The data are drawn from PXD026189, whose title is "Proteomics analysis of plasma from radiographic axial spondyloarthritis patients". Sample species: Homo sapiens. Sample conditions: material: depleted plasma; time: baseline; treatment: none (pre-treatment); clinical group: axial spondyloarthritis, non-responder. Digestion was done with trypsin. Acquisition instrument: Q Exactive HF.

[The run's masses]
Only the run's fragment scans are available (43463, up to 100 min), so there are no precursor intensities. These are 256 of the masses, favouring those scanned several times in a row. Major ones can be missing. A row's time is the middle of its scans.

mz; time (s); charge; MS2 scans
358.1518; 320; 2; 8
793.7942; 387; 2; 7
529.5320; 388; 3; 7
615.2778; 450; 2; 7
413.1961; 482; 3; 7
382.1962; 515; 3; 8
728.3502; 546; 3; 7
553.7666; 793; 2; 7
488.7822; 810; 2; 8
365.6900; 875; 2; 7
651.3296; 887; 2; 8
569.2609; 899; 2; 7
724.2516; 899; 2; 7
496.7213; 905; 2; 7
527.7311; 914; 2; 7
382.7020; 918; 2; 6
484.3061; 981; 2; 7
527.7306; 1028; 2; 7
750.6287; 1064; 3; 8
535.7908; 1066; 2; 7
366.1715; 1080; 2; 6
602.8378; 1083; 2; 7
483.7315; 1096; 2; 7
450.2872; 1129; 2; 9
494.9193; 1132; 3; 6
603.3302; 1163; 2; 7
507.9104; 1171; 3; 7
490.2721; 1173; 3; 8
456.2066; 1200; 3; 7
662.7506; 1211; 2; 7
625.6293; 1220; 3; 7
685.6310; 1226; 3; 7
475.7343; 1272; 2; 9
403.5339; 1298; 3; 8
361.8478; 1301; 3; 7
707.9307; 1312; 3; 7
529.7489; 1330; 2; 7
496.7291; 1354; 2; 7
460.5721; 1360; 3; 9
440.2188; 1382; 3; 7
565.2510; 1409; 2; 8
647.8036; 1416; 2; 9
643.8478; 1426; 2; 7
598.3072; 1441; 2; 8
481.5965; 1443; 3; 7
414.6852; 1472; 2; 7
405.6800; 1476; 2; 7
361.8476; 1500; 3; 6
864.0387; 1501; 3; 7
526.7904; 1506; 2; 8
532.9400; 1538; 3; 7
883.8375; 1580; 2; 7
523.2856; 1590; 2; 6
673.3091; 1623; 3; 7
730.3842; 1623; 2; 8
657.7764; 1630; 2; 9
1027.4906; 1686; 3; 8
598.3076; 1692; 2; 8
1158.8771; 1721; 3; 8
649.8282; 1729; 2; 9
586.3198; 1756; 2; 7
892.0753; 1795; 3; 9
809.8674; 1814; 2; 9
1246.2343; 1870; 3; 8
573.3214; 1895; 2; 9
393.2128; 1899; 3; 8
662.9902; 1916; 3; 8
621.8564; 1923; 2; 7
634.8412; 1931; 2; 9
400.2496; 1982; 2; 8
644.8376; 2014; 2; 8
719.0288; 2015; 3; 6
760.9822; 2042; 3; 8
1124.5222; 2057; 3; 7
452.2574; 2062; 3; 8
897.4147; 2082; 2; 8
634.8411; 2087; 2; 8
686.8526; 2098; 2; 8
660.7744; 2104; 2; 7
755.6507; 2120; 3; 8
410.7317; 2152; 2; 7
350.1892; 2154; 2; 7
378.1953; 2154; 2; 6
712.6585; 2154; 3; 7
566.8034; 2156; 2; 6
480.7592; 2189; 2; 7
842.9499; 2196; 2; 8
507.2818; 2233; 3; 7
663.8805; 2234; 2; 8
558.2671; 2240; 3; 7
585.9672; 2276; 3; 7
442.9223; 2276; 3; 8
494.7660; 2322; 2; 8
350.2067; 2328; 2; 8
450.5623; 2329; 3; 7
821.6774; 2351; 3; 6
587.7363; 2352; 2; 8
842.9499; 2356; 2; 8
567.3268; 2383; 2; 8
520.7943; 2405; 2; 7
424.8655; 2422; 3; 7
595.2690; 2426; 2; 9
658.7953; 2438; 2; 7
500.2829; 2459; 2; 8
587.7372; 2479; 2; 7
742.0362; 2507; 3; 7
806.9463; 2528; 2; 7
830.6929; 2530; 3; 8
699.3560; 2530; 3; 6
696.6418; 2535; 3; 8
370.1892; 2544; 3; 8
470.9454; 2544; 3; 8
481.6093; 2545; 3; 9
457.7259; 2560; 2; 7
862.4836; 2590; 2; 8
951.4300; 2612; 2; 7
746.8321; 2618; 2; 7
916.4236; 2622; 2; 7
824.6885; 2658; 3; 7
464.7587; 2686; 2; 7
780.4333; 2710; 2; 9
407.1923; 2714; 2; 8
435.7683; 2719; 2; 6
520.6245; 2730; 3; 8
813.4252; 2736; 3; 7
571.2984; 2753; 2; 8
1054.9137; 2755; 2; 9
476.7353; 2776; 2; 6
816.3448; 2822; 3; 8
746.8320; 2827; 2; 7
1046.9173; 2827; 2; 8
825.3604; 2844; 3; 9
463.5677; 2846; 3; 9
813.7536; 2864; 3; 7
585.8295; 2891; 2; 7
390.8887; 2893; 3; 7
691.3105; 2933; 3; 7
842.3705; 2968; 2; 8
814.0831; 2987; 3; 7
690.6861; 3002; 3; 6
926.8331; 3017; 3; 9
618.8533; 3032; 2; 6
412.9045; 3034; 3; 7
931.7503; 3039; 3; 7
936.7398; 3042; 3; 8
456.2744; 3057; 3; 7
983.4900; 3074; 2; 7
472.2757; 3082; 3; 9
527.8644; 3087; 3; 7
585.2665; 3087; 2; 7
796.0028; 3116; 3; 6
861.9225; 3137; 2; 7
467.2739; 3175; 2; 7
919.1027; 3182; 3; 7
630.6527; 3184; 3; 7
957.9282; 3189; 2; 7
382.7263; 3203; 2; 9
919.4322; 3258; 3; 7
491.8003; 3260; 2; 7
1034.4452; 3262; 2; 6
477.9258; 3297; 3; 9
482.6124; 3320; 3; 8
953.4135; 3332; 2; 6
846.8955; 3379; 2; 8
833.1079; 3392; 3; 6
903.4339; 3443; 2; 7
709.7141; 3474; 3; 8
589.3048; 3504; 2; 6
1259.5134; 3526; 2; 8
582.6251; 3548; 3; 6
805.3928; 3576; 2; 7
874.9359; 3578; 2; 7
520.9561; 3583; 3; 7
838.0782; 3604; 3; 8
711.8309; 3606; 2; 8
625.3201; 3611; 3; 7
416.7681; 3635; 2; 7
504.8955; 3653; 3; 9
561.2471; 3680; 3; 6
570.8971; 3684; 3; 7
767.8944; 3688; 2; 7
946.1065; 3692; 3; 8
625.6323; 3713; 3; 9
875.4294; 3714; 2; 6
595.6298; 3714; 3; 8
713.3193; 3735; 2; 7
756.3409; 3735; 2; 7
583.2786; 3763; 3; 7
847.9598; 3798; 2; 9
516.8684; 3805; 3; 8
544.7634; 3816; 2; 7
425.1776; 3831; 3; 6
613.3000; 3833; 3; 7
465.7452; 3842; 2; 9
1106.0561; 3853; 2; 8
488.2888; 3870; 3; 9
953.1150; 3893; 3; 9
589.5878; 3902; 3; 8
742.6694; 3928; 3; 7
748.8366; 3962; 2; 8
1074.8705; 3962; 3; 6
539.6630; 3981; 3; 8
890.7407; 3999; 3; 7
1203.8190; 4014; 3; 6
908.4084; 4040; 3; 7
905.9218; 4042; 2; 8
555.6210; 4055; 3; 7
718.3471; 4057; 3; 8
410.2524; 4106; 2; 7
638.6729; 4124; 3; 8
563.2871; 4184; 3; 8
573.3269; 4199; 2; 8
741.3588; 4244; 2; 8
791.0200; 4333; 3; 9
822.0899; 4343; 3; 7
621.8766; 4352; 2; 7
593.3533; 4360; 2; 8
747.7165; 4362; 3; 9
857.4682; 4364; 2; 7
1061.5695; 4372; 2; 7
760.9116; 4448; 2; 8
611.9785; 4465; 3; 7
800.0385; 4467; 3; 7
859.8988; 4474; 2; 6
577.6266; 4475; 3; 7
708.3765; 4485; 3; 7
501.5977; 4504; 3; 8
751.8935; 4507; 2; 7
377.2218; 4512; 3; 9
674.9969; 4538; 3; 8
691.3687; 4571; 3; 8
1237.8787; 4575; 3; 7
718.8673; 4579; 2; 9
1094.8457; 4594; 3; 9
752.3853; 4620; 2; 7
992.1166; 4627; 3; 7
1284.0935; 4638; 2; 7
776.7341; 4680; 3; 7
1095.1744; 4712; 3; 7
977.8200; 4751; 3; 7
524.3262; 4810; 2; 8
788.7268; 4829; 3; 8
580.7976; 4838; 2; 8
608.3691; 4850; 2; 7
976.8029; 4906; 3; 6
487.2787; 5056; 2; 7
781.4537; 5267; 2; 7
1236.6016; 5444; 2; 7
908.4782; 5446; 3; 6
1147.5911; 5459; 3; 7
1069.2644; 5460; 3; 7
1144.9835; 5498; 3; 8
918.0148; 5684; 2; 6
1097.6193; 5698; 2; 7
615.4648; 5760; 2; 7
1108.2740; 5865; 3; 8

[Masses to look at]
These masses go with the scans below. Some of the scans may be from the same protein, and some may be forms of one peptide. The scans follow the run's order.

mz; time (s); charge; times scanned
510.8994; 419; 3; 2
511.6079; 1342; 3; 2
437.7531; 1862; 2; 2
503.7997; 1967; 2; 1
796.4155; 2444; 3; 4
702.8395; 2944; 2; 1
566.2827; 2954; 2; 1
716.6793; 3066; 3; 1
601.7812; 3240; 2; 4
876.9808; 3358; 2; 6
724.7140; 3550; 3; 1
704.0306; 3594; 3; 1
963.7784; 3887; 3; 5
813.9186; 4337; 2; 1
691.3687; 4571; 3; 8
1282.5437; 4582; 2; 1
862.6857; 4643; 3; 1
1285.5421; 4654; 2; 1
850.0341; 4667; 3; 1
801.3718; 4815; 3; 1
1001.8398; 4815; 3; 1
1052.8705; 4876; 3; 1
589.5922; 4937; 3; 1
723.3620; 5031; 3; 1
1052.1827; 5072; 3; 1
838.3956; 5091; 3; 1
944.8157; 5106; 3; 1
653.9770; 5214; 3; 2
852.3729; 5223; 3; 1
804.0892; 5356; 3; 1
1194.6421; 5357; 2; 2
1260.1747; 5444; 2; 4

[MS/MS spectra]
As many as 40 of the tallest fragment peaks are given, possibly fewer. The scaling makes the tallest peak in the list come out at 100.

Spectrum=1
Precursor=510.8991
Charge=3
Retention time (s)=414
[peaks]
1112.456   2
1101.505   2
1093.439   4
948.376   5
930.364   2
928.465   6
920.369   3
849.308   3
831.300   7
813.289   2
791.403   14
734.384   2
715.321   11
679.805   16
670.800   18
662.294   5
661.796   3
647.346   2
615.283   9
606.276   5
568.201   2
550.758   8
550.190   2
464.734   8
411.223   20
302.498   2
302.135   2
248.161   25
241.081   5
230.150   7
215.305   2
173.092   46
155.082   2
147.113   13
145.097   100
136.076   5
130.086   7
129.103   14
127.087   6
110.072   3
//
Peptide call: TAQ[Deamidated]EGDHGSHVYTK 0.99
Source protein: Alpha-2-macroglobulin (A2M, P01023)
Marked peaks: 145.097 a2, 173.092 b2, 248.161 y2, 411.223 y3, 670.800 y12-H2O^2, 679.805 y12^2, 129.103 y1-H2O, 791.403 y7, 147.113 y1, 715.321 y13^2, 615.283 y11^2, 550.758 y10^2, 464.734 y8^2, 130.086 y1-NH3, 230.150 y2-H2O, 928.465 y8, 606.276 y11-H2O^2, 136.076 imm. Y, 110.072 imm. H, 155.082 b2-H2O, 302.135 b3, 647.346 y5, 734.384 y6

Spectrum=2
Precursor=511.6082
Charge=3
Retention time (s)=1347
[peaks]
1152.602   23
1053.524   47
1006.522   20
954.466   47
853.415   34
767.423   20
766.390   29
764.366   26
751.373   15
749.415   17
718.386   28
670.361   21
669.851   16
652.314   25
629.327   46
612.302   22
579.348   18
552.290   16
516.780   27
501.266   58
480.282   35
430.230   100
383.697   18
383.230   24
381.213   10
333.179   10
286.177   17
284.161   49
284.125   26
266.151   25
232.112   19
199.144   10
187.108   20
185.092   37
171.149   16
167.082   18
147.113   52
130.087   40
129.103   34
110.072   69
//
Peptide call: PPSVVVTSHQAPGEK 0.99
Source protein: Zinc-alpha-2-glycoprotein (AZGP1, P25311)
Marked peaks: 430.230 y4, 110.072 imm. H, 501.266 y5, 147.113 y1, 284.161 int. PSV, 954.466 y9, 1053.524 y10, 629.327 y6, 130.087 y1-NH3, 185.092 int. PS, 480.282 b5, 853.415 y8, 129.103 y1-H2O, 766.390 y7, 718.386 y14^2, 516.780 b10^2, 284.125 int. PGE, 266.151 int. PSV-H2O, 383.230 int. PSVV, 1152.602 y11, 612.302 y6-NH3, 767.423 b8, 187.108 int. SV, 167.082 int. PS-H2O, 383.697 y7^2, 579.348 b6, 749.415 b8-H2O, 286.177 int. SVV, 552.290 b11^2, 669.851 y13^2, 171.149 int. VV-CO, 333.179 y3, 199.144 int. VV, 381.213 b4

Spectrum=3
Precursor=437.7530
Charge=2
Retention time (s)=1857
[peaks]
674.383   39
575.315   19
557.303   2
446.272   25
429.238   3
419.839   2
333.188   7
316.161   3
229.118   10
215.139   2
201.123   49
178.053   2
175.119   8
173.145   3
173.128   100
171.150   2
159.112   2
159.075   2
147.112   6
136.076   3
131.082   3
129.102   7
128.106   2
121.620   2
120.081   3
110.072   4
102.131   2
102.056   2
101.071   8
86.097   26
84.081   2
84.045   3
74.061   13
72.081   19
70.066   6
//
Peptide call: TVVELTGR 0.99
Source protein: Alpha-2-macroglobulin (A2M, P01023)
Marked peaks: 173.128 a2, 201.123 b2, 674.383 y6, 86.097 imm. L/I, 446.272 y4, 72.081 imm. V, 575.315 y5, 74.061 a1, 229.118 int. VE, 175.119 y1, 333.188 y3, 84.045 imm. E-H2O, 316.161 y3-NH3, 429.238 b4, 131.082 int. TG-CO, 159.075 int. TG, 215.139 int. LT, 557.303 y5-H2O, 102.056 imm. E

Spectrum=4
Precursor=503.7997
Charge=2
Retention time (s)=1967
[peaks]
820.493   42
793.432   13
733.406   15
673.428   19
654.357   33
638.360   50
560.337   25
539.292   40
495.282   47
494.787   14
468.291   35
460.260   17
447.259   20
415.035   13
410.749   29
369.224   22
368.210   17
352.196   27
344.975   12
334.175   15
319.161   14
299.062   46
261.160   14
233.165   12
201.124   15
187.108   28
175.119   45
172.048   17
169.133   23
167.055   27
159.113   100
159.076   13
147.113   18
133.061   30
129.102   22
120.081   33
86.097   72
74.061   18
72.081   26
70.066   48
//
Peptide call: SVFLIKGDK 0.99
Source protein: Hemopexin (HPX, P02790)
Marked peaks: 159.113 a2, 86.097 imm. L/I, 495.282 precursor-NH3^2, 820.493 y7, 120.081 imm. F, 410.749 y7^2, 187.108 b2, 72.081 imm. V, 560.337 b5, 129.102 y1-H2O, 447.259 b4, 673.428 y6, 147.113 y1, 334.175 b3, 494.787 precursor-H2O^2, 319.161 y3, 261.160 int. FL, 233.165 int. FL-CO

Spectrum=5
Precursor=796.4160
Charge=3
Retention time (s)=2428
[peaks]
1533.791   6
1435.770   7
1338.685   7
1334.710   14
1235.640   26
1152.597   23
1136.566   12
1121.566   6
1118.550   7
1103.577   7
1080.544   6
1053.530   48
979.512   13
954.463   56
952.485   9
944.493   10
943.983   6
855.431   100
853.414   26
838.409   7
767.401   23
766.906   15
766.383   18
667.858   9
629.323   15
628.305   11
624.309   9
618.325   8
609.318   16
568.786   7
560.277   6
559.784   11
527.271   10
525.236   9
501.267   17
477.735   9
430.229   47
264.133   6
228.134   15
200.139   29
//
Relative to scan 2, the neutral mass is about 854.42 Da heavier. Recurring here: scan 2's y4, y5, y6, y7, y8, y9, y10 and y11. Shifted by that mass, divided by the ion's charge: that scan's b4 to 1235.640 (b11 here), b5 to 1334.710 (b12 here), b10^2 to 943.983 (b17^2 here), b11^2 to 979.512 (b18^2 here).
Peptide call: NILDRQDPPSVVVTSHQAPGEK 0.99
Source protein: Zinc-alpha-2-glycoprotein (AZGP1, P25311)
Marked peaks: 855.431 b7, 954.463 y9, 1053.530 y10, 430.229 y4, 200.139 a2, 1235.640 b11, 853.414 y8, 767.401 y15^2 isotope, 1152.597 y11, 766.383 y7, 501.267 y5, 609.318 b11-H2O^2, 228.134 b2, 629.323 y6, 766.906 y15^2, 1334.710 b12, 979.512 b18^2, 1136.566 b10, 559.784 b10-H2O^2, 944.493 b17^2 isotope, 527.271 y10^2, 952.485 b8, 477.735 y9^2, 667.858 b12^2, 618.325 b11^2, 1435.770 y14, 568.786 b10^2, 1118.550 b10-H2O, 1338.685 y13, 838.409 b7-NH3, 1080.544 y20^2, 560.277 b10-NH3^2, 943.983 b17^2

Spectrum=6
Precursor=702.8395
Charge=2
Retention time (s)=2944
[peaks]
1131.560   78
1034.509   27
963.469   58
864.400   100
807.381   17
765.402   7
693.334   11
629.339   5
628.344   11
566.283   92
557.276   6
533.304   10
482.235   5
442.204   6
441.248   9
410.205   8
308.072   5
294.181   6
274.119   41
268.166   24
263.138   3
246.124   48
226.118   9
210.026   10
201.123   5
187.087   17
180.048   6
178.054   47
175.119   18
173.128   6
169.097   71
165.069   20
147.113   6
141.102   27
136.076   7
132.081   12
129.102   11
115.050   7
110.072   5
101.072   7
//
Peptide call: SWPAVGNC[Carbamidomethyl]SSALR 0.99
Source protein: Hemopexin (HPX, P02790)
Marked peaks: 864.400 y8, 566.283 y11^2, 1131.560 y11, 169.097 int. PA, 963.469 y9, 246.124 a2, 274.119 b2, 141.102 int. PA-CO, 1034.509 y10, 268.166 int. PAV, 175.119 y1, 807.381 y7, 693.334 y6, 533.304 y5, 442.204 b4, 557.276 y11-H2O^2, 482.235 y9^2

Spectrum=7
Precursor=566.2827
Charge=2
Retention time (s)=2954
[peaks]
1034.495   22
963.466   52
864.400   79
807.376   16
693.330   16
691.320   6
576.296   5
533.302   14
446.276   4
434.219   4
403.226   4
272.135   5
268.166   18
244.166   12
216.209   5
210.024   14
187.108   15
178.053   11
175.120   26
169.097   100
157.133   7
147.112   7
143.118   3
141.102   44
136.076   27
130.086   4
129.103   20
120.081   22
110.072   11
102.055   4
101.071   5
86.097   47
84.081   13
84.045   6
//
Against scan 6, the neutral mass is about 273.11 Da lighter. The peaks in common include that scan's y1, y5, y6, y7, y8, y9 and y10.
Peptide call: PAVGNC[Carbamidomethyl]SSALR 0.99
Source protein: Hemopexin (HPX, P02790)
Marked peaks: 169.097 b2, 864.400 y8, 963.466 y9, 86.097 imm. L/I, 141.102 a2, 175.120 y1, 1034.495 y10, 268.166 b3, 693.330 y6, 807.376 y7, 533.302 y5, 446.276 y4

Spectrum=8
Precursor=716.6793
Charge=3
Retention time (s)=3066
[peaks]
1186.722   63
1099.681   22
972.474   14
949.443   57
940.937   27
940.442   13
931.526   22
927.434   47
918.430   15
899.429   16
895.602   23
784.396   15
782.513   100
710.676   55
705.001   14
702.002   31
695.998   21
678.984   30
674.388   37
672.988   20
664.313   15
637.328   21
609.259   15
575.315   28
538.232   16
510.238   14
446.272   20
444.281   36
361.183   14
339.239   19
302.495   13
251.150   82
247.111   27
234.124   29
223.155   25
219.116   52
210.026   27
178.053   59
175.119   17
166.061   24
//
Peptide call: LHTEAQIQEEGTVVELTGR with a calcium ion in place of two protons (+37.947 Da) (unlocalised) 0.40 / another sequence or form 0.60
Source protein: Alpha-2-macroglobulin (A2M, P01023), if the peptide is right
Marked peaks: 251.150 b2, 949.443 y17^2, 710.676 precursor-H2O^3, 674.388 y6, 678.984 y18^3, 575.315 y5, 940.937 y17-NH3^2, 223.155 a2, 931.526 y9, 446.272 y4, 175.119 y1, 899.429 b16-H2O^2, 609.259 b10^2, 940.442 y17-H2O^2

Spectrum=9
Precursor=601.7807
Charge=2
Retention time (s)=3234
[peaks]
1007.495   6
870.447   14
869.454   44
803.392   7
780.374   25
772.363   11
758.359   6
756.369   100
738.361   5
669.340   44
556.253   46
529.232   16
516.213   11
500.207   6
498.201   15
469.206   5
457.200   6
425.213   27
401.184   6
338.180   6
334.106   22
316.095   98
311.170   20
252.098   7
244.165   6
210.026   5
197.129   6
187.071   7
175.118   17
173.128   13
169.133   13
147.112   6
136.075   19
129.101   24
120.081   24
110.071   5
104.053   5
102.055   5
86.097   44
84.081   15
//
Peptide call: EGM[Oxidation]LSIMSYR 0.99
Source protein: Complement C5 (C5, P01031)
Marked peaks: 756.369 y6, 316.095 b3-H2O, 556.253 y4, 86.097 imm. L/I, 669.340 y5, 869.454 y7, 425.213 y3, 334.106 b3, 136.075 imm. Y, 175.118 y1, 516.213 b5-H2O, 187.071 b2, 338.180 y2, 104.053 imm. M, 102.055 a1, 738.361 y6-H2O

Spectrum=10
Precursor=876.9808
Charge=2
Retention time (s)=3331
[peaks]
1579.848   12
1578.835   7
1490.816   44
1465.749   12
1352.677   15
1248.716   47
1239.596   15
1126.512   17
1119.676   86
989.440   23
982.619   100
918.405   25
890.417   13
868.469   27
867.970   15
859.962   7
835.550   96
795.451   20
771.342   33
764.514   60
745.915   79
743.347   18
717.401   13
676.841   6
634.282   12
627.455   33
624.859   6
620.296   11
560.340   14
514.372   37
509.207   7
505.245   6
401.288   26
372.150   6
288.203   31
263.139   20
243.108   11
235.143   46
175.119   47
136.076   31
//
Peptide call: YVGGQEHFAHLLILR 0.99
Source protein: Alpha-1-acid glycoprotein 1 (ORM1, P02763)
Marked peaks: 982.619 y8, 835.550 y7, 1119.676 y9, 745.915 y13^2, 764.514 y6, 1248.716 y10, 175.119 y1, 235.143 a2, 1490.816 y13, 514.372 y4, 771.342 b7, 627.455 y5, 288.203 y2, 136.076 imm. Y, 868.469 precursor-NH3^2, 401.288 y3, 918.405 b8, 989.440 b9, 795.451 y14^2, 263.139 b2, 743.347 a7, 1126.512 b10, 867.970 precursor-H2O^2, 1239.596 b11, 1352.677 b12, 560.340 y9^2, 890.417 a8, 717.401 y12^2, 1465.749 b13, 1579.848 b14 isotope, 634.282 b6, 243.108 int. GGQ, 620.296 b11^2, 1578.835 b14, 372.150 int. GGQE, 624.859 y10^2, 505.245 b5, 676.841 b12^2

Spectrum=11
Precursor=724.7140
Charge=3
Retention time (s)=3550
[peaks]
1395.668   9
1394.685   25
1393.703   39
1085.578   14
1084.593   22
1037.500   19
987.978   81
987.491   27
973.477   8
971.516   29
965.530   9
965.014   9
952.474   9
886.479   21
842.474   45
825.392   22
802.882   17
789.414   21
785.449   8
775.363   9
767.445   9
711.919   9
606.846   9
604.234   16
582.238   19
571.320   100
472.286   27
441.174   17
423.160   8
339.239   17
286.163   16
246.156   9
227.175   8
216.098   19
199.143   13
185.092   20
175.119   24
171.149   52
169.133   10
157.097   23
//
Peptide call: ENSQYQPIKLQ[Deamidated]GTLPVEAR 0.99
Source protein: Complement C5 (C5, P01031)
Marked peaks: 571.320 y5, 842.474 y8, 971.516 y9, 175.119 y1, 1084.593 y10, 216.098 a2, 339.239 int. PIK, 441.174 b4-H2O, 286.163 y5^2, 604.234 b5-H2O, 606.846 y11^2, 965.014 y17^2, 711.919 y13^2, 767.445 y7-H2O, 246.156 y2, 785.449 y7

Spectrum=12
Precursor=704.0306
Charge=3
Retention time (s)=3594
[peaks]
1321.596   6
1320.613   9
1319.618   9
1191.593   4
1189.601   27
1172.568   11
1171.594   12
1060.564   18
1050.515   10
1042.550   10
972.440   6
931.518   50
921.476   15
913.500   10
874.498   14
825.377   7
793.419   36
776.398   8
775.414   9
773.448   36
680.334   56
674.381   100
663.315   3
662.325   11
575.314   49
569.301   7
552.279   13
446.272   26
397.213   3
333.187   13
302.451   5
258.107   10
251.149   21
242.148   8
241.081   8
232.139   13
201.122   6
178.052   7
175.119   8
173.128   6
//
Relative to scan 3, this peptide measures about 1235.58 Da heavier. Shared peaks include scan 3's y1, y3, y4, y5 and y6.
Peptide call: LHTEAQIQEEGTVVELTGR 0.98
Source protein: Alpha-2-macroglobulin (A2M, P01023)
Marked peaks: 674.381 y6, 680.334 b6, 931.518 y9, 575.314 y5, 793.419 b7, 773.448 y7, 1189.601 y11, 446.272 y4, 251.149 b2, 1060.564 y10, 921.476 b8, 874.498 y8, 333.187 y3, 552.279 b5, 232.139 y2, 1171.594 y11-H2O, 1172.568 y11-NH3, 662.325 b6-H2O, 258.107 int. QE, 1042.550 y10-H2O, 913.500 y9-H2O, 1050.515 b9, 1320.613 b12-NH3, 775.414 b7-H2O, 1319.618 b12-H2O, 776.398 b7-NH3, 242.148 int. QI, 175.119 y1, 201.122 int. TV, 173.128 int. TV-CO, 397.213 b7^2

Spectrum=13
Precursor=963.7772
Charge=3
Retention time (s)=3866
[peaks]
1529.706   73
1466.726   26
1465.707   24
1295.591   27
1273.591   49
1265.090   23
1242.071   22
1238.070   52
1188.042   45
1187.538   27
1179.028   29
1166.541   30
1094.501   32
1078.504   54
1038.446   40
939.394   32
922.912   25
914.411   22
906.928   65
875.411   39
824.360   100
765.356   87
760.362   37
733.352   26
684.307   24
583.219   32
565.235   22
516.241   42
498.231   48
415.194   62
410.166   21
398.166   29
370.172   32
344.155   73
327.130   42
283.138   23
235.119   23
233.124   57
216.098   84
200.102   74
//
Peptide call: SGAQATWTELPW[Dioxidation]PHEKVDGALC[Carbamidomethyl]M[Oxidation]EK 0.80 / another sequence or form 0.20
Source protein: Hemopexin (HPX, P02790), if the peptide is right
Marked peaks: 824.360 y7, 765.356 y13^2, 216.098 b3, 200.102 int. AQ, 344.155 b4, 1529.706 y13, 415.194 b5, 1238.070 y20^2, 1273.591 y21^2, 498.231 b6-H2O, 1188.042 y19^2 isotope, 516.241 b6, 327.130 b4-NH3, 1038.446 y9, 760.362 y7-CH4SO, 1094.501 y18^2, 939.394 y8, 583.219 y4, 1166.541 y10, 1179.028 y19-NH3^2, 398.166 b5-NH3, 1295.591 y11, 1187.538 y19^2, 733.352 y13-CH4SO^2, 922.912 y15^2, 684.307 b7-H2O, 1465.707 y13-CH4SO, 235.119 int. PH, 1265.090 y21-NH3^2, 914.411 b9-H2O

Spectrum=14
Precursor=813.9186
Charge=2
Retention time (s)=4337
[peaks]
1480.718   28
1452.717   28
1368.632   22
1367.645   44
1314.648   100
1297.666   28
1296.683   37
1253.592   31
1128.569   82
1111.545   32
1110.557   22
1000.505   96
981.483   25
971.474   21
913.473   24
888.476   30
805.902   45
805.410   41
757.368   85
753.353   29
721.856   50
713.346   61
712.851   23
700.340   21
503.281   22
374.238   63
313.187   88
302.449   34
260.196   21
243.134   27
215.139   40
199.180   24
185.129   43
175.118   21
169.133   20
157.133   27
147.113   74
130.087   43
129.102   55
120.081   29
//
Peptide call: IAQWQSFQLEGGLK and a sodium ion in place of a proton (+21.982 Da), position not fixed by the fragments 0.90
Source protein: Alpha-2-macroglobulin (A2M, P01023)
Marked peaks: 1314.648 y11, 1000.505 y9, 313.187 b3, 757.368 y13^2, 1128.569 y10, 147.113 y1, 374.238 y4, 713.346 y12-NH3^2, 129.102 y1-H2O, 721.856 y12^2, 1367.645 b12, 130.087 y1-NH3, 185.129 b2, 805.410 precursor-NH3^2, 1111.545 y10-NH3, 1253.592 b10, 120.081 imm. F, 1480.718 b13, 1452.717 a13, 157.133 a2, 913.473 y8, 712.851 y12-H2O^2, 1110.557 y10-H2O, 971.474 b8-H2O, 260.196 y2

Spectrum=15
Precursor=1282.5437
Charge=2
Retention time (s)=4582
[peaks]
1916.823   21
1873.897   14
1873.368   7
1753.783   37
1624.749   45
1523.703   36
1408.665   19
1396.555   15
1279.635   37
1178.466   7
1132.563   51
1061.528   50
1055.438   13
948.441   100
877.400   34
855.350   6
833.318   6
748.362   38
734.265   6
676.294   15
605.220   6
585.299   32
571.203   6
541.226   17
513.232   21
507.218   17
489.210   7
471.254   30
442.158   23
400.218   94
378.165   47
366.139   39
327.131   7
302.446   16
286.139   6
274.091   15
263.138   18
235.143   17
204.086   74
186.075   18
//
Peptide call: VYDYYETDEFAIAEYNAP[Oxidation]C[Carbamidomethyl]SK 0.25 / another sequence or form 0.75
Source protein: Alpha-2-macroglobulin (A2M, P01023), if the peptide is right
Marked peaks: 378.165 b3, 513.232 a4, 263.138 b2, 541.226 b4, 507.218 y4, 235.143 a2, 1396.555 b11, 1055.438 y9, 489.210 y4-H2O, 1178.466 b9, 855.350 y7

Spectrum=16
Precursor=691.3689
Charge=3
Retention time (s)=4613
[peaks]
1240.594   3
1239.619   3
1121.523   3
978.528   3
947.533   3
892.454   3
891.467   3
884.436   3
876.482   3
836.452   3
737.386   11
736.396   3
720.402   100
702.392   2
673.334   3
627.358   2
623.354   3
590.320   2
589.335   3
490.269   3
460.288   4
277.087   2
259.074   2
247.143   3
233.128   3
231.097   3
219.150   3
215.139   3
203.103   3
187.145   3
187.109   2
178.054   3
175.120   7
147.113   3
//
Peptide call: VFKDVFLEM[Oxidation]NIPYSVVR 0.99
Source protein: Complement C5 (C5, P01031)
Marked peaks: 720.402 y6, 175.120 y1, 460.288 y4, 1239.619 b10, 589.335 b5, 623.354 y5, 219.150 a2, 736.396 b6, 247.143 b2, 978.528 b8, 490.269 b4, 947.533 y8, 702.392 y6-H2O, 259.074 int. EM[Oxidation]-H2O, 277.087 int. EM[Oxidation], 187.109 int. SV

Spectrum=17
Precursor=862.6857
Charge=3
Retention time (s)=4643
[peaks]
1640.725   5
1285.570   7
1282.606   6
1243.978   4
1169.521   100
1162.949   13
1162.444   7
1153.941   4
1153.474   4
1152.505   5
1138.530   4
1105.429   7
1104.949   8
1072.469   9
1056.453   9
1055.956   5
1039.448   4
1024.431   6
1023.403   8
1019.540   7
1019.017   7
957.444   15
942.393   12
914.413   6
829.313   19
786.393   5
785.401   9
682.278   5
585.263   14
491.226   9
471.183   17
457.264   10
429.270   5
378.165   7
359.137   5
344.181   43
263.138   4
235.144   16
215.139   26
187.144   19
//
Peptide call: VYDYYETDEFAIAEYNAPC[Carbamidomethyl]SK, carrying a potassium ion in place of a proton (+37.956 Da) at an undetermined site 0.40 / another sequence or form 0.60
Source protein: Alpha-2-macroglobulin (A2M, P01023), if the peptide is right
Marked peaks: 235.144 a2, 1162.949 y19^2 isotope, 491.226 y4, 1023.403 y17^2, 1104.949 y18^2, 1162.444 y19^2, 378.165 b3, 1153.474 y19-H2O^2, 1243.978 y20^2, 1153.941 y19-NH3^2, 263.138 b2, 1039.448 y9

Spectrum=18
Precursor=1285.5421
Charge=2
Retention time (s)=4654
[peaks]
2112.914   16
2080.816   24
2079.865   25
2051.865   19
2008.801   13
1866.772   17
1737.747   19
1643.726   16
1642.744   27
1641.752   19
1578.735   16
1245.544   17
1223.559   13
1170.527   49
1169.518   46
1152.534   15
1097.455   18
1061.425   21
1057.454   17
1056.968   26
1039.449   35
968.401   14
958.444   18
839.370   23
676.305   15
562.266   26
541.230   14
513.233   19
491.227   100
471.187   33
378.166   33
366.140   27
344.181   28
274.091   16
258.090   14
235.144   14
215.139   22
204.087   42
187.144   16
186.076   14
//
Peptide call: VYDYYETDEFAIAEYNAPC[Carbamidomethyl]SK with a sodium ion in place of a proton (+21.982 Da) (unlocalised) 0.90
Source protein: Alpha-2-macroglobulin (A2M, P01023)
Marked peaks: 491.227 y4, 1039.449 y9, 378.166 b3, 562.266 y5, 2079.865 b17, 839.370 y7, 513.233 a4, 1737.747 y15, 1866.772 y16, 676.305 y6, 1152.534 y10, 541.230 b4, 968.401 y8, 235.144 a2, 1223.559 y11, 2008.801 b16

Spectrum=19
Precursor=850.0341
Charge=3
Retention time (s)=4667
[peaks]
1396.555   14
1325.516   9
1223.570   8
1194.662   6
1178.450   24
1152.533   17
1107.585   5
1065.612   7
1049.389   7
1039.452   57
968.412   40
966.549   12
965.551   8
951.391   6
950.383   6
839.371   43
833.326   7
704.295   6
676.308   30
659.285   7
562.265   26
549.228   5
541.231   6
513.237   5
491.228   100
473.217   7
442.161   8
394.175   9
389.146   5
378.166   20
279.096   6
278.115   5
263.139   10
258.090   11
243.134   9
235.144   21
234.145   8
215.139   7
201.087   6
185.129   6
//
Against scan 18, the neutral mass is about 21.99 Da lighter. Recurring here: scan 18's y4, y5, y6, y7, y8, y9, y10 and y11.
Peptide call: VYDYYETDEFAIAEYNAPC[Carbamidomethyl]SK 0.99
Source protein: Alpha-2-macroglobulin (A2M, P01023)
Marked peaks: 491.228 y4, 1039.452 y9, 839.371 y7, 968.412 y8, 676.308 y6, 562.265 y5, 1178.450 b9, 235.144 a2, 378.166 b3, 1152.533 y10, 1396.555 b11, 258.090 int. PC[Carbamidomethyl], 263.139 b2, 1325.516 b10, 394.175 y3, 1223.570 y11, 442.161 int. YDY, 234.145 y2, 833.326 b6, 473.217 y4-H2O, 659.285 y6-NH3, 201.087 int. AE, 704.295 b5, 185.129 int. AI, 279.096 int. YD, 951.391 y8-NH3, 541.231 b4, 513.237 a4, 278.115 int. YN

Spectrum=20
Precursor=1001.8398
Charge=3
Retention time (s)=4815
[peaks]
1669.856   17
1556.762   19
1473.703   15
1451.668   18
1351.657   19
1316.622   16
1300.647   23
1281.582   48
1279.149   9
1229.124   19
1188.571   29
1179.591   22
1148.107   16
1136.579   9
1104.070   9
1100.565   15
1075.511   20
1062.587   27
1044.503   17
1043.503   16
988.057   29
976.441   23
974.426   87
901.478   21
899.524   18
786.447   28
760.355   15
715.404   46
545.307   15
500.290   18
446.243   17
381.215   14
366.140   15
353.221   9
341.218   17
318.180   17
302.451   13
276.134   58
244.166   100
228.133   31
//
Peptide call: GLFQVVSGGM[Oxidation]VLQ[Deamidated]LQQGDQVWVEKDPK with an M+1 precursor 0.85 / another sequence or form 0.15
Source protein: Complement C1q subcomponent subunit A (C1QA, P02745)
Marked peaks: 244.166 y2, 715.404 y6, 1300.647 y11, 901.478 y7, 1556.762 y13, 1669.856 y14, 446.243 b4, 318.180 b3, 545.307 b5, 1136.579 y20^2, 1279.149 y23^2

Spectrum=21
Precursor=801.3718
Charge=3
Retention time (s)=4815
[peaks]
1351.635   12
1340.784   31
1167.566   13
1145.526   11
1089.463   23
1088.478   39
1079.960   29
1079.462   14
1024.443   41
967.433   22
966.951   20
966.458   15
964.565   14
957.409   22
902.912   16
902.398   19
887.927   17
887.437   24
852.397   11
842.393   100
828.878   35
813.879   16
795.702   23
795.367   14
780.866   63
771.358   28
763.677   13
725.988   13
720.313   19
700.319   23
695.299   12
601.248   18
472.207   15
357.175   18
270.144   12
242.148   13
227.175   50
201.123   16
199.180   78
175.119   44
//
Peptide call: no confident match

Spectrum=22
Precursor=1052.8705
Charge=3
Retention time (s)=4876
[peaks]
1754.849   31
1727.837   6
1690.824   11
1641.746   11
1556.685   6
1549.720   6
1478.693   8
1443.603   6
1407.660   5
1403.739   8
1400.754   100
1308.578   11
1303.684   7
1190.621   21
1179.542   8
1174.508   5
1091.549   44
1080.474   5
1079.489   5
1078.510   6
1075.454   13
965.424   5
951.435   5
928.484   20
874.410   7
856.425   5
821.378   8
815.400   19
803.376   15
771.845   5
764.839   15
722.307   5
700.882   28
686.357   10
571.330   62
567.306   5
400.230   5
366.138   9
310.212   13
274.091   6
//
Peptide call: VVSM[Oxidation]DENFHPLNELIPLVYIQ[Deamidated]DPKGNR with an M+2 precursor 0.90
Source protein: Alpha-2-macroglobulin (A2M, P01023)
Marked peaks: 1400.754 y12, 571.330 y5, 1091.549 y9, 1754.849 b15, 700.882 y12^2, 1190.621 y10, 928.484 y8, 815.400 y7, 764.839 b13^2, 310.212 int. PLV, 1075.454 b9, 1641.746 b14, 686.357 y6, 821.378 b14^2, 1303.684 y11

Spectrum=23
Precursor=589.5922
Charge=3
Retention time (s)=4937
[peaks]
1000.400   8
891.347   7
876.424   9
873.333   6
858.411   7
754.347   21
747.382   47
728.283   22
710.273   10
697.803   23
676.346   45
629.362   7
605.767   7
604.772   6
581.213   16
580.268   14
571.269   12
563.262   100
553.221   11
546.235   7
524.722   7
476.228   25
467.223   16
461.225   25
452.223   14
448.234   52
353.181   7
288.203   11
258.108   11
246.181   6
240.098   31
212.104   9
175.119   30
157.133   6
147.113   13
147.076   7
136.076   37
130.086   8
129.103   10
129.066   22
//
Peptide call: EQLGEFYEALDC[Carbamidomethyl]LR with an aluminium ion in place of three protons (+23.958 Da) (unlocalised) 0.90
Source protein: Alpha-1-acid glycoprotein 1 (ORM1, P02763)
Marked peaks: 563.262 y4, 448.234 y3, 747.382 y6, 676.346 y5, 136.076 imm. Y, 240.098 b2-H2O, 175.119 y1, 728.283 b6, 581.213 b5, 258.108 b2, 553.221 a5, 288.203 y2, 710.273 b6-H2O, 876.424 y7, 891.347 b7, 546.235 y4-NH3, 858.411 y7-H2O, 353.181 b3-H2O, 873.333 b7-H2O

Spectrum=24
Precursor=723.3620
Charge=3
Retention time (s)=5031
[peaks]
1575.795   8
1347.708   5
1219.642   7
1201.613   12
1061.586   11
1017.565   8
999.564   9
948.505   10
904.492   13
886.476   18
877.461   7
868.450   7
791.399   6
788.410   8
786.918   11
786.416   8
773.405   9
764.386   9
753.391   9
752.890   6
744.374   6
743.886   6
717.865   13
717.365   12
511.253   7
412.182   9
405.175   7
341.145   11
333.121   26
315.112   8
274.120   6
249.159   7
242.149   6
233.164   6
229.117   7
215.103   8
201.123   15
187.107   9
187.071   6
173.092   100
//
Peptide call: EVGTPHGIILDSVDAAFIC[Carbamidomethyl]PG 0.99
Source protein: Hemopexin (HPX, P02790)
Marked peaks: 173.092 y2, 333.121 y3, 886.476 b9-H2O, 201.123 a2, 904.492 b9, 717.865 b14^2 isotope, 717.365 b14^2, 1201.613 b12-H2O, 753.391 b15^2 isotope, 187.107 int. SV, 773.405 b8-H2O, 999.564 b10-H2O, 215.103 int. VD, 1575.795 b16, 788.410 b16^2, 315.112 y3-H2O, 1017.565 b10, 229.117 b2, 1219.642 b12, 405.175 int. DAAF, 743.886 b15-H2O^2, 791.399 b8, 752.890 b15^2, 274.120 int. IC[Carbamidomethyl], 187.071 int. DA

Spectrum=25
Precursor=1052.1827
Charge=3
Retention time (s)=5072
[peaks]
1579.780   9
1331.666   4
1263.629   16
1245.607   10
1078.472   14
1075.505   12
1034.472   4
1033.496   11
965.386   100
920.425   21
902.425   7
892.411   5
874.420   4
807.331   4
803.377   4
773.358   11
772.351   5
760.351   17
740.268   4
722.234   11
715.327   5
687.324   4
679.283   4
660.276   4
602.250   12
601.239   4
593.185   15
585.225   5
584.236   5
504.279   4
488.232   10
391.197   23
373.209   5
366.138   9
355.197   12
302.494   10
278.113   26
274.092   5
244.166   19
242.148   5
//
Peptide call: YNILPEKEEFPFALGVQTLPQTC[Trioxidation]DEPK 0.40 / another sequence or form 0.60
Source protein: Alpha-2-macroglobulin (A2M, P01023), if the peptide is right
Marked peaks: 965.386 y8, 278.113 b2, 391.197 b3, 244.166 y2, 760.351 int. PEKEEF, 1263.629 b10, 593.185 int. PQTC[Trioxidation]D, 1078.472 y9, 1075.505 y19-H2O^2, 355.197 y3-H2O, 722.234 int. PQTC[Trioxidation]DE, 1245.607 b10-H2O, 488.232 y4, 373.209 y3, 242.148 int. ALG, 504.279 b4, 740.268 y6

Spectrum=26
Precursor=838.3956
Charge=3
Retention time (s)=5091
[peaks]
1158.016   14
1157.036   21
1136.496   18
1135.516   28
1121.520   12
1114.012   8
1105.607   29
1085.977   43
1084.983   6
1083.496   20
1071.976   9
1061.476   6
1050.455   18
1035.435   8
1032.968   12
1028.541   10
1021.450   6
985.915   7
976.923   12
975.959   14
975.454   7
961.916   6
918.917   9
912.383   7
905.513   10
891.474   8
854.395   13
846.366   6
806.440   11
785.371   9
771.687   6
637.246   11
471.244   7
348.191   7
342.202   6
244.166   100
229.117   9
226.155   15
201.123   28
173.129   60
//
Peptide call: SLFTDLEAENDVLHC[Carbamidomethyl]VAFAVPK + a calcium ion in place of two protons (+37.947 Da) (site open) 0.90
Source protein: Alpha-2-macroglobulin (A2M, P01023)
Marked peaks: 244.166 y2, 173.129 a2, 1085.977 b19^2, 201.123 b2, 1135.516 b20^2, 1157.036 y20^2, 1083.496 y19^2, 1050.455 b18^2, 226.155 y2-H2O, 975.959 y17^2 isotope, 854.395 y15^2, 1032.968 y18^2, 976.923 b17^2, 1028.541 y9, 229.117 int. DL, 918.917 y16^2, 891.474 y8, 975.454 y17^2, 348.191 b3, 771.687 y20^3

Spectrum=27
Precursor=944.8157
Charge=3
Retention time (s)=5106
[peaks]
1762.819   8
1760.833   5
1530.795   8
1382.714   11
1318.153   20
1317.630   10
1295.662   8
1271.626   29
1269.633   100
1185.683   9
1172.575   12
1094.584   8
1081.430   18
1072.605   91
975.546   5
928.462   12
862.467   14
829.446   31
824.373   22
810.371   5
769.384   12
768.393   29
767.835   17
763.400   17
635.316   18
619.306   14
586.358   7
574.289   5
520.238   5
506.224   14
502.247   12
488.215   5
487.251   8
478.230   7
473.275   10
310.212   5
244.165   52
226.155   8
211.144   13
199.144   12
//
Peptide call: VVSMDENFHPLNELIPLVYIQDPK + a sodium ion in place of a proton (+21.982 Da) (site open) 0.40 / another sequence or form 0.60
Source protein: Alpha-2-macroglobulin (A2M, P01023), if the peptide is right
Marked peaks: 1072.605 y9, 244.165 y2, 824.373 b14^2, 1081.430 b9, 763.400 y6, 767.835 b13^2, 862.467 y7, 211.144 int. PL, 199.144 b2, 1317.630 y22^2, 473.275 int. PLVY, 1185.683 y10, 226.155 y2-H2O, 487.251 y4, 586.358 int. PLVYI, 520.238 int. YIQD, 310.212 int. PLV, 975.546 y8, 1760.833 b15

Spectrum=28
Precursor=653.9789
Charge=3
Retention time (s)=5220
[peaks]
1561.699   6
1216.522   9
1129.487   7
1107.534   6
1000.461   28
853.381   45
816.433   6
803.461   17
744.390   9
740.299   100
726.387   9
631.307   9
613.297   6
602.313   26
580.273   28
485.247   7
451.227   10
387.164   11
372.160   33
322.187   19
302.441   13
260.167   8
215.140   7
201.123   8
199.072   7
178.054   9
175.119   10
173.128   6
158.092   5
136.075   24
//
Peptide call: ELM[Oxidation]LQLSEFLC[Carbamidomethyl]EEFR 0.99
Source protein: Carboxypeptidase N catalytic chain (CPN1, P15169)
Marked peaks: 740.299 y5, 853.381 y6, 372.160 b3-H2O, 1000.461 y7, 580.273 y4, 322.187 y2, 175.119 y1, 451.227 y3, 726.387 b6-H2O, 631.307 b5, 744.390 b6, 1216.522 y9, 201.123 int. LS, 1129.487 y8, 215.140 a2, 485.247 b4-H2O, 1107.534 b9, 613.297 b5-H2O, 173.128 int. LS-CO, 158.092 y1-NH3

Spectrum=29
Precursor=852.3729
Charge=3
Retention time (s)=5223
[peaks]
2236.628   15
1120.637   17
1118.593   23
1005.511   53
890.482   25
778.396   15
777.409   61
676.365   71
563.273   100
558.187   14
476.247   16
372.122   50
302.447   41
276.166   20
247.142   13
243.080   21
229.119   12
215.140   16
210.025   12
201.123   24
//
Peptide call: C[Carbamidomethyl]VEADC[Carbamidomethyl]GQMQEELDLTISAETR 0.90
Source protein: Complement C5 (C5, P01031)
Marked peaks: 563.273 y5, 676.365 y6, 777.409 y7, 1005.511 y9, 890.482 y8, 201.123 int. IS, 1118.593 y10, 276.166 y2, 215.140 int. LT, 476.247 y4, 229.119 int. VE

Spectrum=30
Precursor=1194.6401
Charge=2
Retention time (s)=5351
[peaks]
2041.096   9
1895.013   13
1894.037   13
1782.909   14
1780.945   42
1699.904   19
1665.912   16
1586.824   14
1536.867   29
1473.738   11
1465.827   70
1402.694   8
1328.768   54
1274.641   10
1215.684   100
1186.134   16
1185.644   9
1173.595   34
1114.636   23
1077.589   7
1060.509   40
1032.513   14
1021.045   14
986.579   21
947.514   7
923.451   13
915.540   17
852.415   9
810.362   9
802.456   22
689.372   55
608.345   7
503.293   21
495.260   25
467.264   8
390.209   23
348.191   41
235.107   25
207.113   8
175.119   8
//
Peptide call: AYIFIDEAHITQALIWLSQR 0.99
Source protein: Alpha-2-macroglobulin (A2M, P01023)
Marked peaks: 1215.684 y10, 1465.827 y12, 689.372 y5, 1328.768 y11, 1780.945 y15, 348.191 b3, 1060.509 b9, 1173.595 b10, 1536.867 y13, 235.107 b2, 495.260 b4, 1114.636 y9, 390.209 y3, 802.456 y6, 503.293 y4, 986.579 y8, 1699.904 b15, 915.540 y7, 1665.912 y14, 1186.134 precursor-NH3^2, 1032.513 a9, 1586.824 b14, 1021.045 y17^2, 923.451 b8, 1473.738 b13, 1274.641 b11, 2041.096 y17, 1185.644 precursor-H2O^2, 852.415 b7, 467.264 a4, 1402.694 b12, 207.113 a2, 175.119 y1, 947.514 y16^2, 1077.589 y18^2, 608.345 b5

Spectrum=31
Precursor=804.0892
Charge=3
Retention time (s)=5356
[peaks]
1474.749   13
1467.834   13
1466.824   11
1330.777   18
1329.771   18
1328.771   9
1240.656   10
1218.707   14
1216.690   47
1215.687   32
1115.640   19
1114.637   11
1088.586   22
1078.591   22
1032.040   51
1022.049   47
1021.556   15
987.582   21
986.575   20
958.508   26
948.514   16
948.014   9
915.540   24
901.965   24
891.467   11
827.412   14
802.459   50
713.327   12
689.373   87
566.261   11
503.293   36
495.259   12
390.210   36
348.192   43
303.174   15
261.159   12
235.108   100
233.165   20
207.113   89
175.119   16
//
Relative to scan 30, the neutral mass is about 21.98 Da heavier. Recurring here: that scan's y4, y5, y6, y7, y8, y9, y10 and y11. Shifted by that mass, divided by the ion's charge: that scan's y16^2 to 958.508, y17^2 to 1032.040, y18^2 to 1088.586.
Peptide call: AYIFIDEAHITQALIWLSQR plus a sodium ion in place of a proton (+21.982 Da), site not determined 0.90
Source protein: Alpha-2-macroglobulin (A2M, P01023)
Marked peaks: 235.108 b2, 207.113 a2, 689.373 y5, 1032.040 y17^2, 802.459 y6, 1216.690 y10 isotope, 348.192 b3, 503.293 y4, 390.210 y3, 1215.687 y10, 958.508 y16^2, 901.965 y15^2, 915.540 y7, 1088.586 y18^2, 987.582 y8 isotope, 233.165 int. IF-CO, 986.575 y8, 175.119 y1, 303.174 y2, 495.259 b4, 261.159 int. IF, 1114.637 y9, 1328.771 y11

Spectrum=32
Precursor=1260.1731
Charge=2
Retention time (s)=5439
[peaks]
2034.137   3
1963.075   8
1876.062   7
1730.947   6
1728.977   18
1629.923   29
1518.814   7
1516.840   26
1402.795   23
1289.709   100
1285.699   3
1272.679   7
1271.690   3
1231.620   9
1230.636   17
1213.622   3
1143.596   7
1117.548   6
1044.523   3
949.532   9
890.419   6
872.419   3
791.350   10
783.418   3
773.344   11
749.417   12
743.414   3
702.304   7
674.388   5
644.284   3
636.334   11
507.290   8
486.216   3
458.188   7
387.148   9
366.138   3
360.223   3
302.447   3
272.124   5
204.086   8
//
Peptide call: VDDGVASFVLNLPSGVTVLEFNVK 0.99
Source protein: Complement C5 (C5, P01031)
Marked peaks: 1289.709 y12, 1629.923 y15, 1516.840 y14, 1402.795 y13, 1728.977 y16, 1230.636 b12, 749.417 y6, 636.334 y5, 773.344 b8-H2O, 791.350 b8, 949.532 y8, 387.148 b4, 507.290 y4, 1963.075 y18, 1876.062 y17, 1272.679 y12-NH3, 890.419 b9, 1117.548 b11, 272.124 int. DGV, 1213.622 b12-NH3, 486.216 b5, 644.284 b7, 360.223 y3, 1271.690 y12-H2O, 2034.137 y19, 872.419 b9-H2O

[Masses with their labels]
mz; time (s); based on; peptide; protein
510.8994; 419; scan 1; TAQ[Deamidated]EGDHGSHVYTK; A2M
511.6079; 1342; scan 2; PPSVVVTSHQAPGEK; AZGP1
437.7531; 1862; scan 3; TVVELTGR; A2M
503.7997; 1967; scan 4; SVFLIKGDK; HPX
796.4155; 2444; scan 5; NILDRQDPPSVVVTSHQAPGEK; AZGP1
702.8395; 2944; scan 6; SWPAVGNC[Carbamidomethyl]SSALR; HPX
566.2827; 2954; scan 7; PAVGNC[Carbamidomethyl]SSALR; HPX
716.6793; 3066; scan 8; LHTEAQIQEEGTVVELTGR with a calcium ion in place of two protons (+37.947 Da) (unlocalised) (only a guess); A2M, if the peptide is right
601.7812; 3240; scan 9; EGM[Oxidation]LSIMSYR; C5
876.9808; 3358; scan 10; YVGGQEHFAHLLILR; ORM1
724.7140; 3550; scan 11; ENSQYQPIKLQ[Deamidated]GTLPVEAR; C5
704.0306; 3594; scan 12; LHTEAQIQEEGTVVELTGR; A2M
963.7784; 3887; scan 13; SGAQATWTELPW[Dioxidation]PHEKVDGALC[Carbamidomethyl]M[Oxidation]EK (uncertain); HPX, if the peptide is right
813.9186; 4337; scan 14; IAQWQSFQLEGGLK + a sodium ion in place of a proton (+21.982 Da) (site open); A2M
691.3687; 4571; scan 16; VFKDVFLEM[Oxidation]NIPYSVVR; C5
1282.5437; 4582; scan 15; VYDYYETDEFAIAEYNAP[Oxidation]C[Carbamidomethyl]SK (only a guess); A2M, if the peptide is right
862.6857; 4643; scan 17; VYDYYETDEFAIAEYNAPC[Carbamidomethyl]SK + a potassium ion in place of a proton (+37.956 Da) (site open) (only a guess); A2M, if the peptide is right
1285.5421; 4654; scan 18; VYDYYETDEFAIAEYNAPC[Carbamidomethyl]SK and a sodium ion in place of a proton (+21.982 Da), position not fixed by the fragments; A2M
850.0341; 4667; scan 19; VYDYYETDEFAIAEYNAPC[Carbamidomethyl]SK; A2M
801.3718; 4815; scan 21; unknown; -
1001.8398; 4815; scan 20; GLFQVVSGGM[Oxidation]VLQ[Deamidated]LQQGDQVWVEKDPK with an M+1 precursor; C1QA
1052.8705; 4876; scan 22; VVSM[Oxidation]DENFHPLNELIPLVYIQ[Deamidated]DPKGNR with an M+2 precursor; A2M
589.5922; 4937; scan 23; EQLGEFYEALDC[Carbamidomethyl]LR with an aluminium ion in place of three protons (+23.958 Da) (unlocalised); ORM1
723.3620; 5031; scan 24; EVGTPHGIILDSVDAAFIC[Carbamidomethyl]PG; HPX
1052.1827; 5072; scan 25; YNILPEKEEFPFALGVQTLPQTC[Trioxidation]DEPK (only a guess); A2M, if the peptide is right
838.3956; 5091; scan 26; SLFTDLEAENDVLHC[Carbamidomethyl]VAFAVPK with a calcium ion in place of two protons (+37.947 Da); the site is not settled; A2M
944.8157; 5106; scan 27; VVSMDENFHPLNELIPLVYIQDPK with a sodium ion in place of a proton (+21.982 Da) (unlocalised) (only a guess); A2M, if the peptide is right
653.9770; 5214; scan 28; ELM[Oxidation]LQLSEFLC[Carbamidomethyl]EEFR; CPN1
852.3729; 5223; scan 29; C[Carbamidomethyl]VEADC[Carbamidomethyl]GQMQEELDLTISAETR; C5
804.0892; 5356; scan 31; AYIFIDEAHITQALIWLSQR, carrying a sodium ion in place of a proton (+21.982 Da) at an undetermined site; A2M
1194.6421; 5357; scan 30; AYIFIDEAHITQALIWLSQR; A2M
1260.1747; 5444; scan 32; VDDGVASFVLNLPSGVTVLEFNVK; C5

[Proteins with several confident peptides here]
- Scans 1, 3, 12, 14, 18, 19, 22, 26, 30 and 31: 8 peptides of Alpha-2-macroglobulin (A2M, P01023). These scans cover residues 72-93, 148-188, 320-338, 1054-1073, 1134-1147 and 1449-1469 of its 1474 residues. Scans 8, 15, 17, 25 and 27 may belong here too.
- Scans 2 and 5: 2 peptides of Zinc-alpha-2-glycoprotein (AZGP1, P25311). These scans cover residues 199-220 of its 298 residues.
- Scans 4, 6, 7 and 24: 4 peptides of Hemopexin (HPX, P02790). These scans cover residues 107-115, 181-193 and 348-368 of its 462 residues. Scan 13 may belong here too.
- Scans 9, 11, 16, 29 and 32: 5 peptides of Complement C5 (C5, P01031). These scans cover residues 413-436, 819-835, 1051-1060, 1120-1138 and 1527-1548 of its 1676 residues.
- Scans 10 and 23: 2 peptides of Alpha-1-acid glycoprotein 1 (ORM1, P02763). These scans cover residues 109-123 and 154-167 of its 201 residues.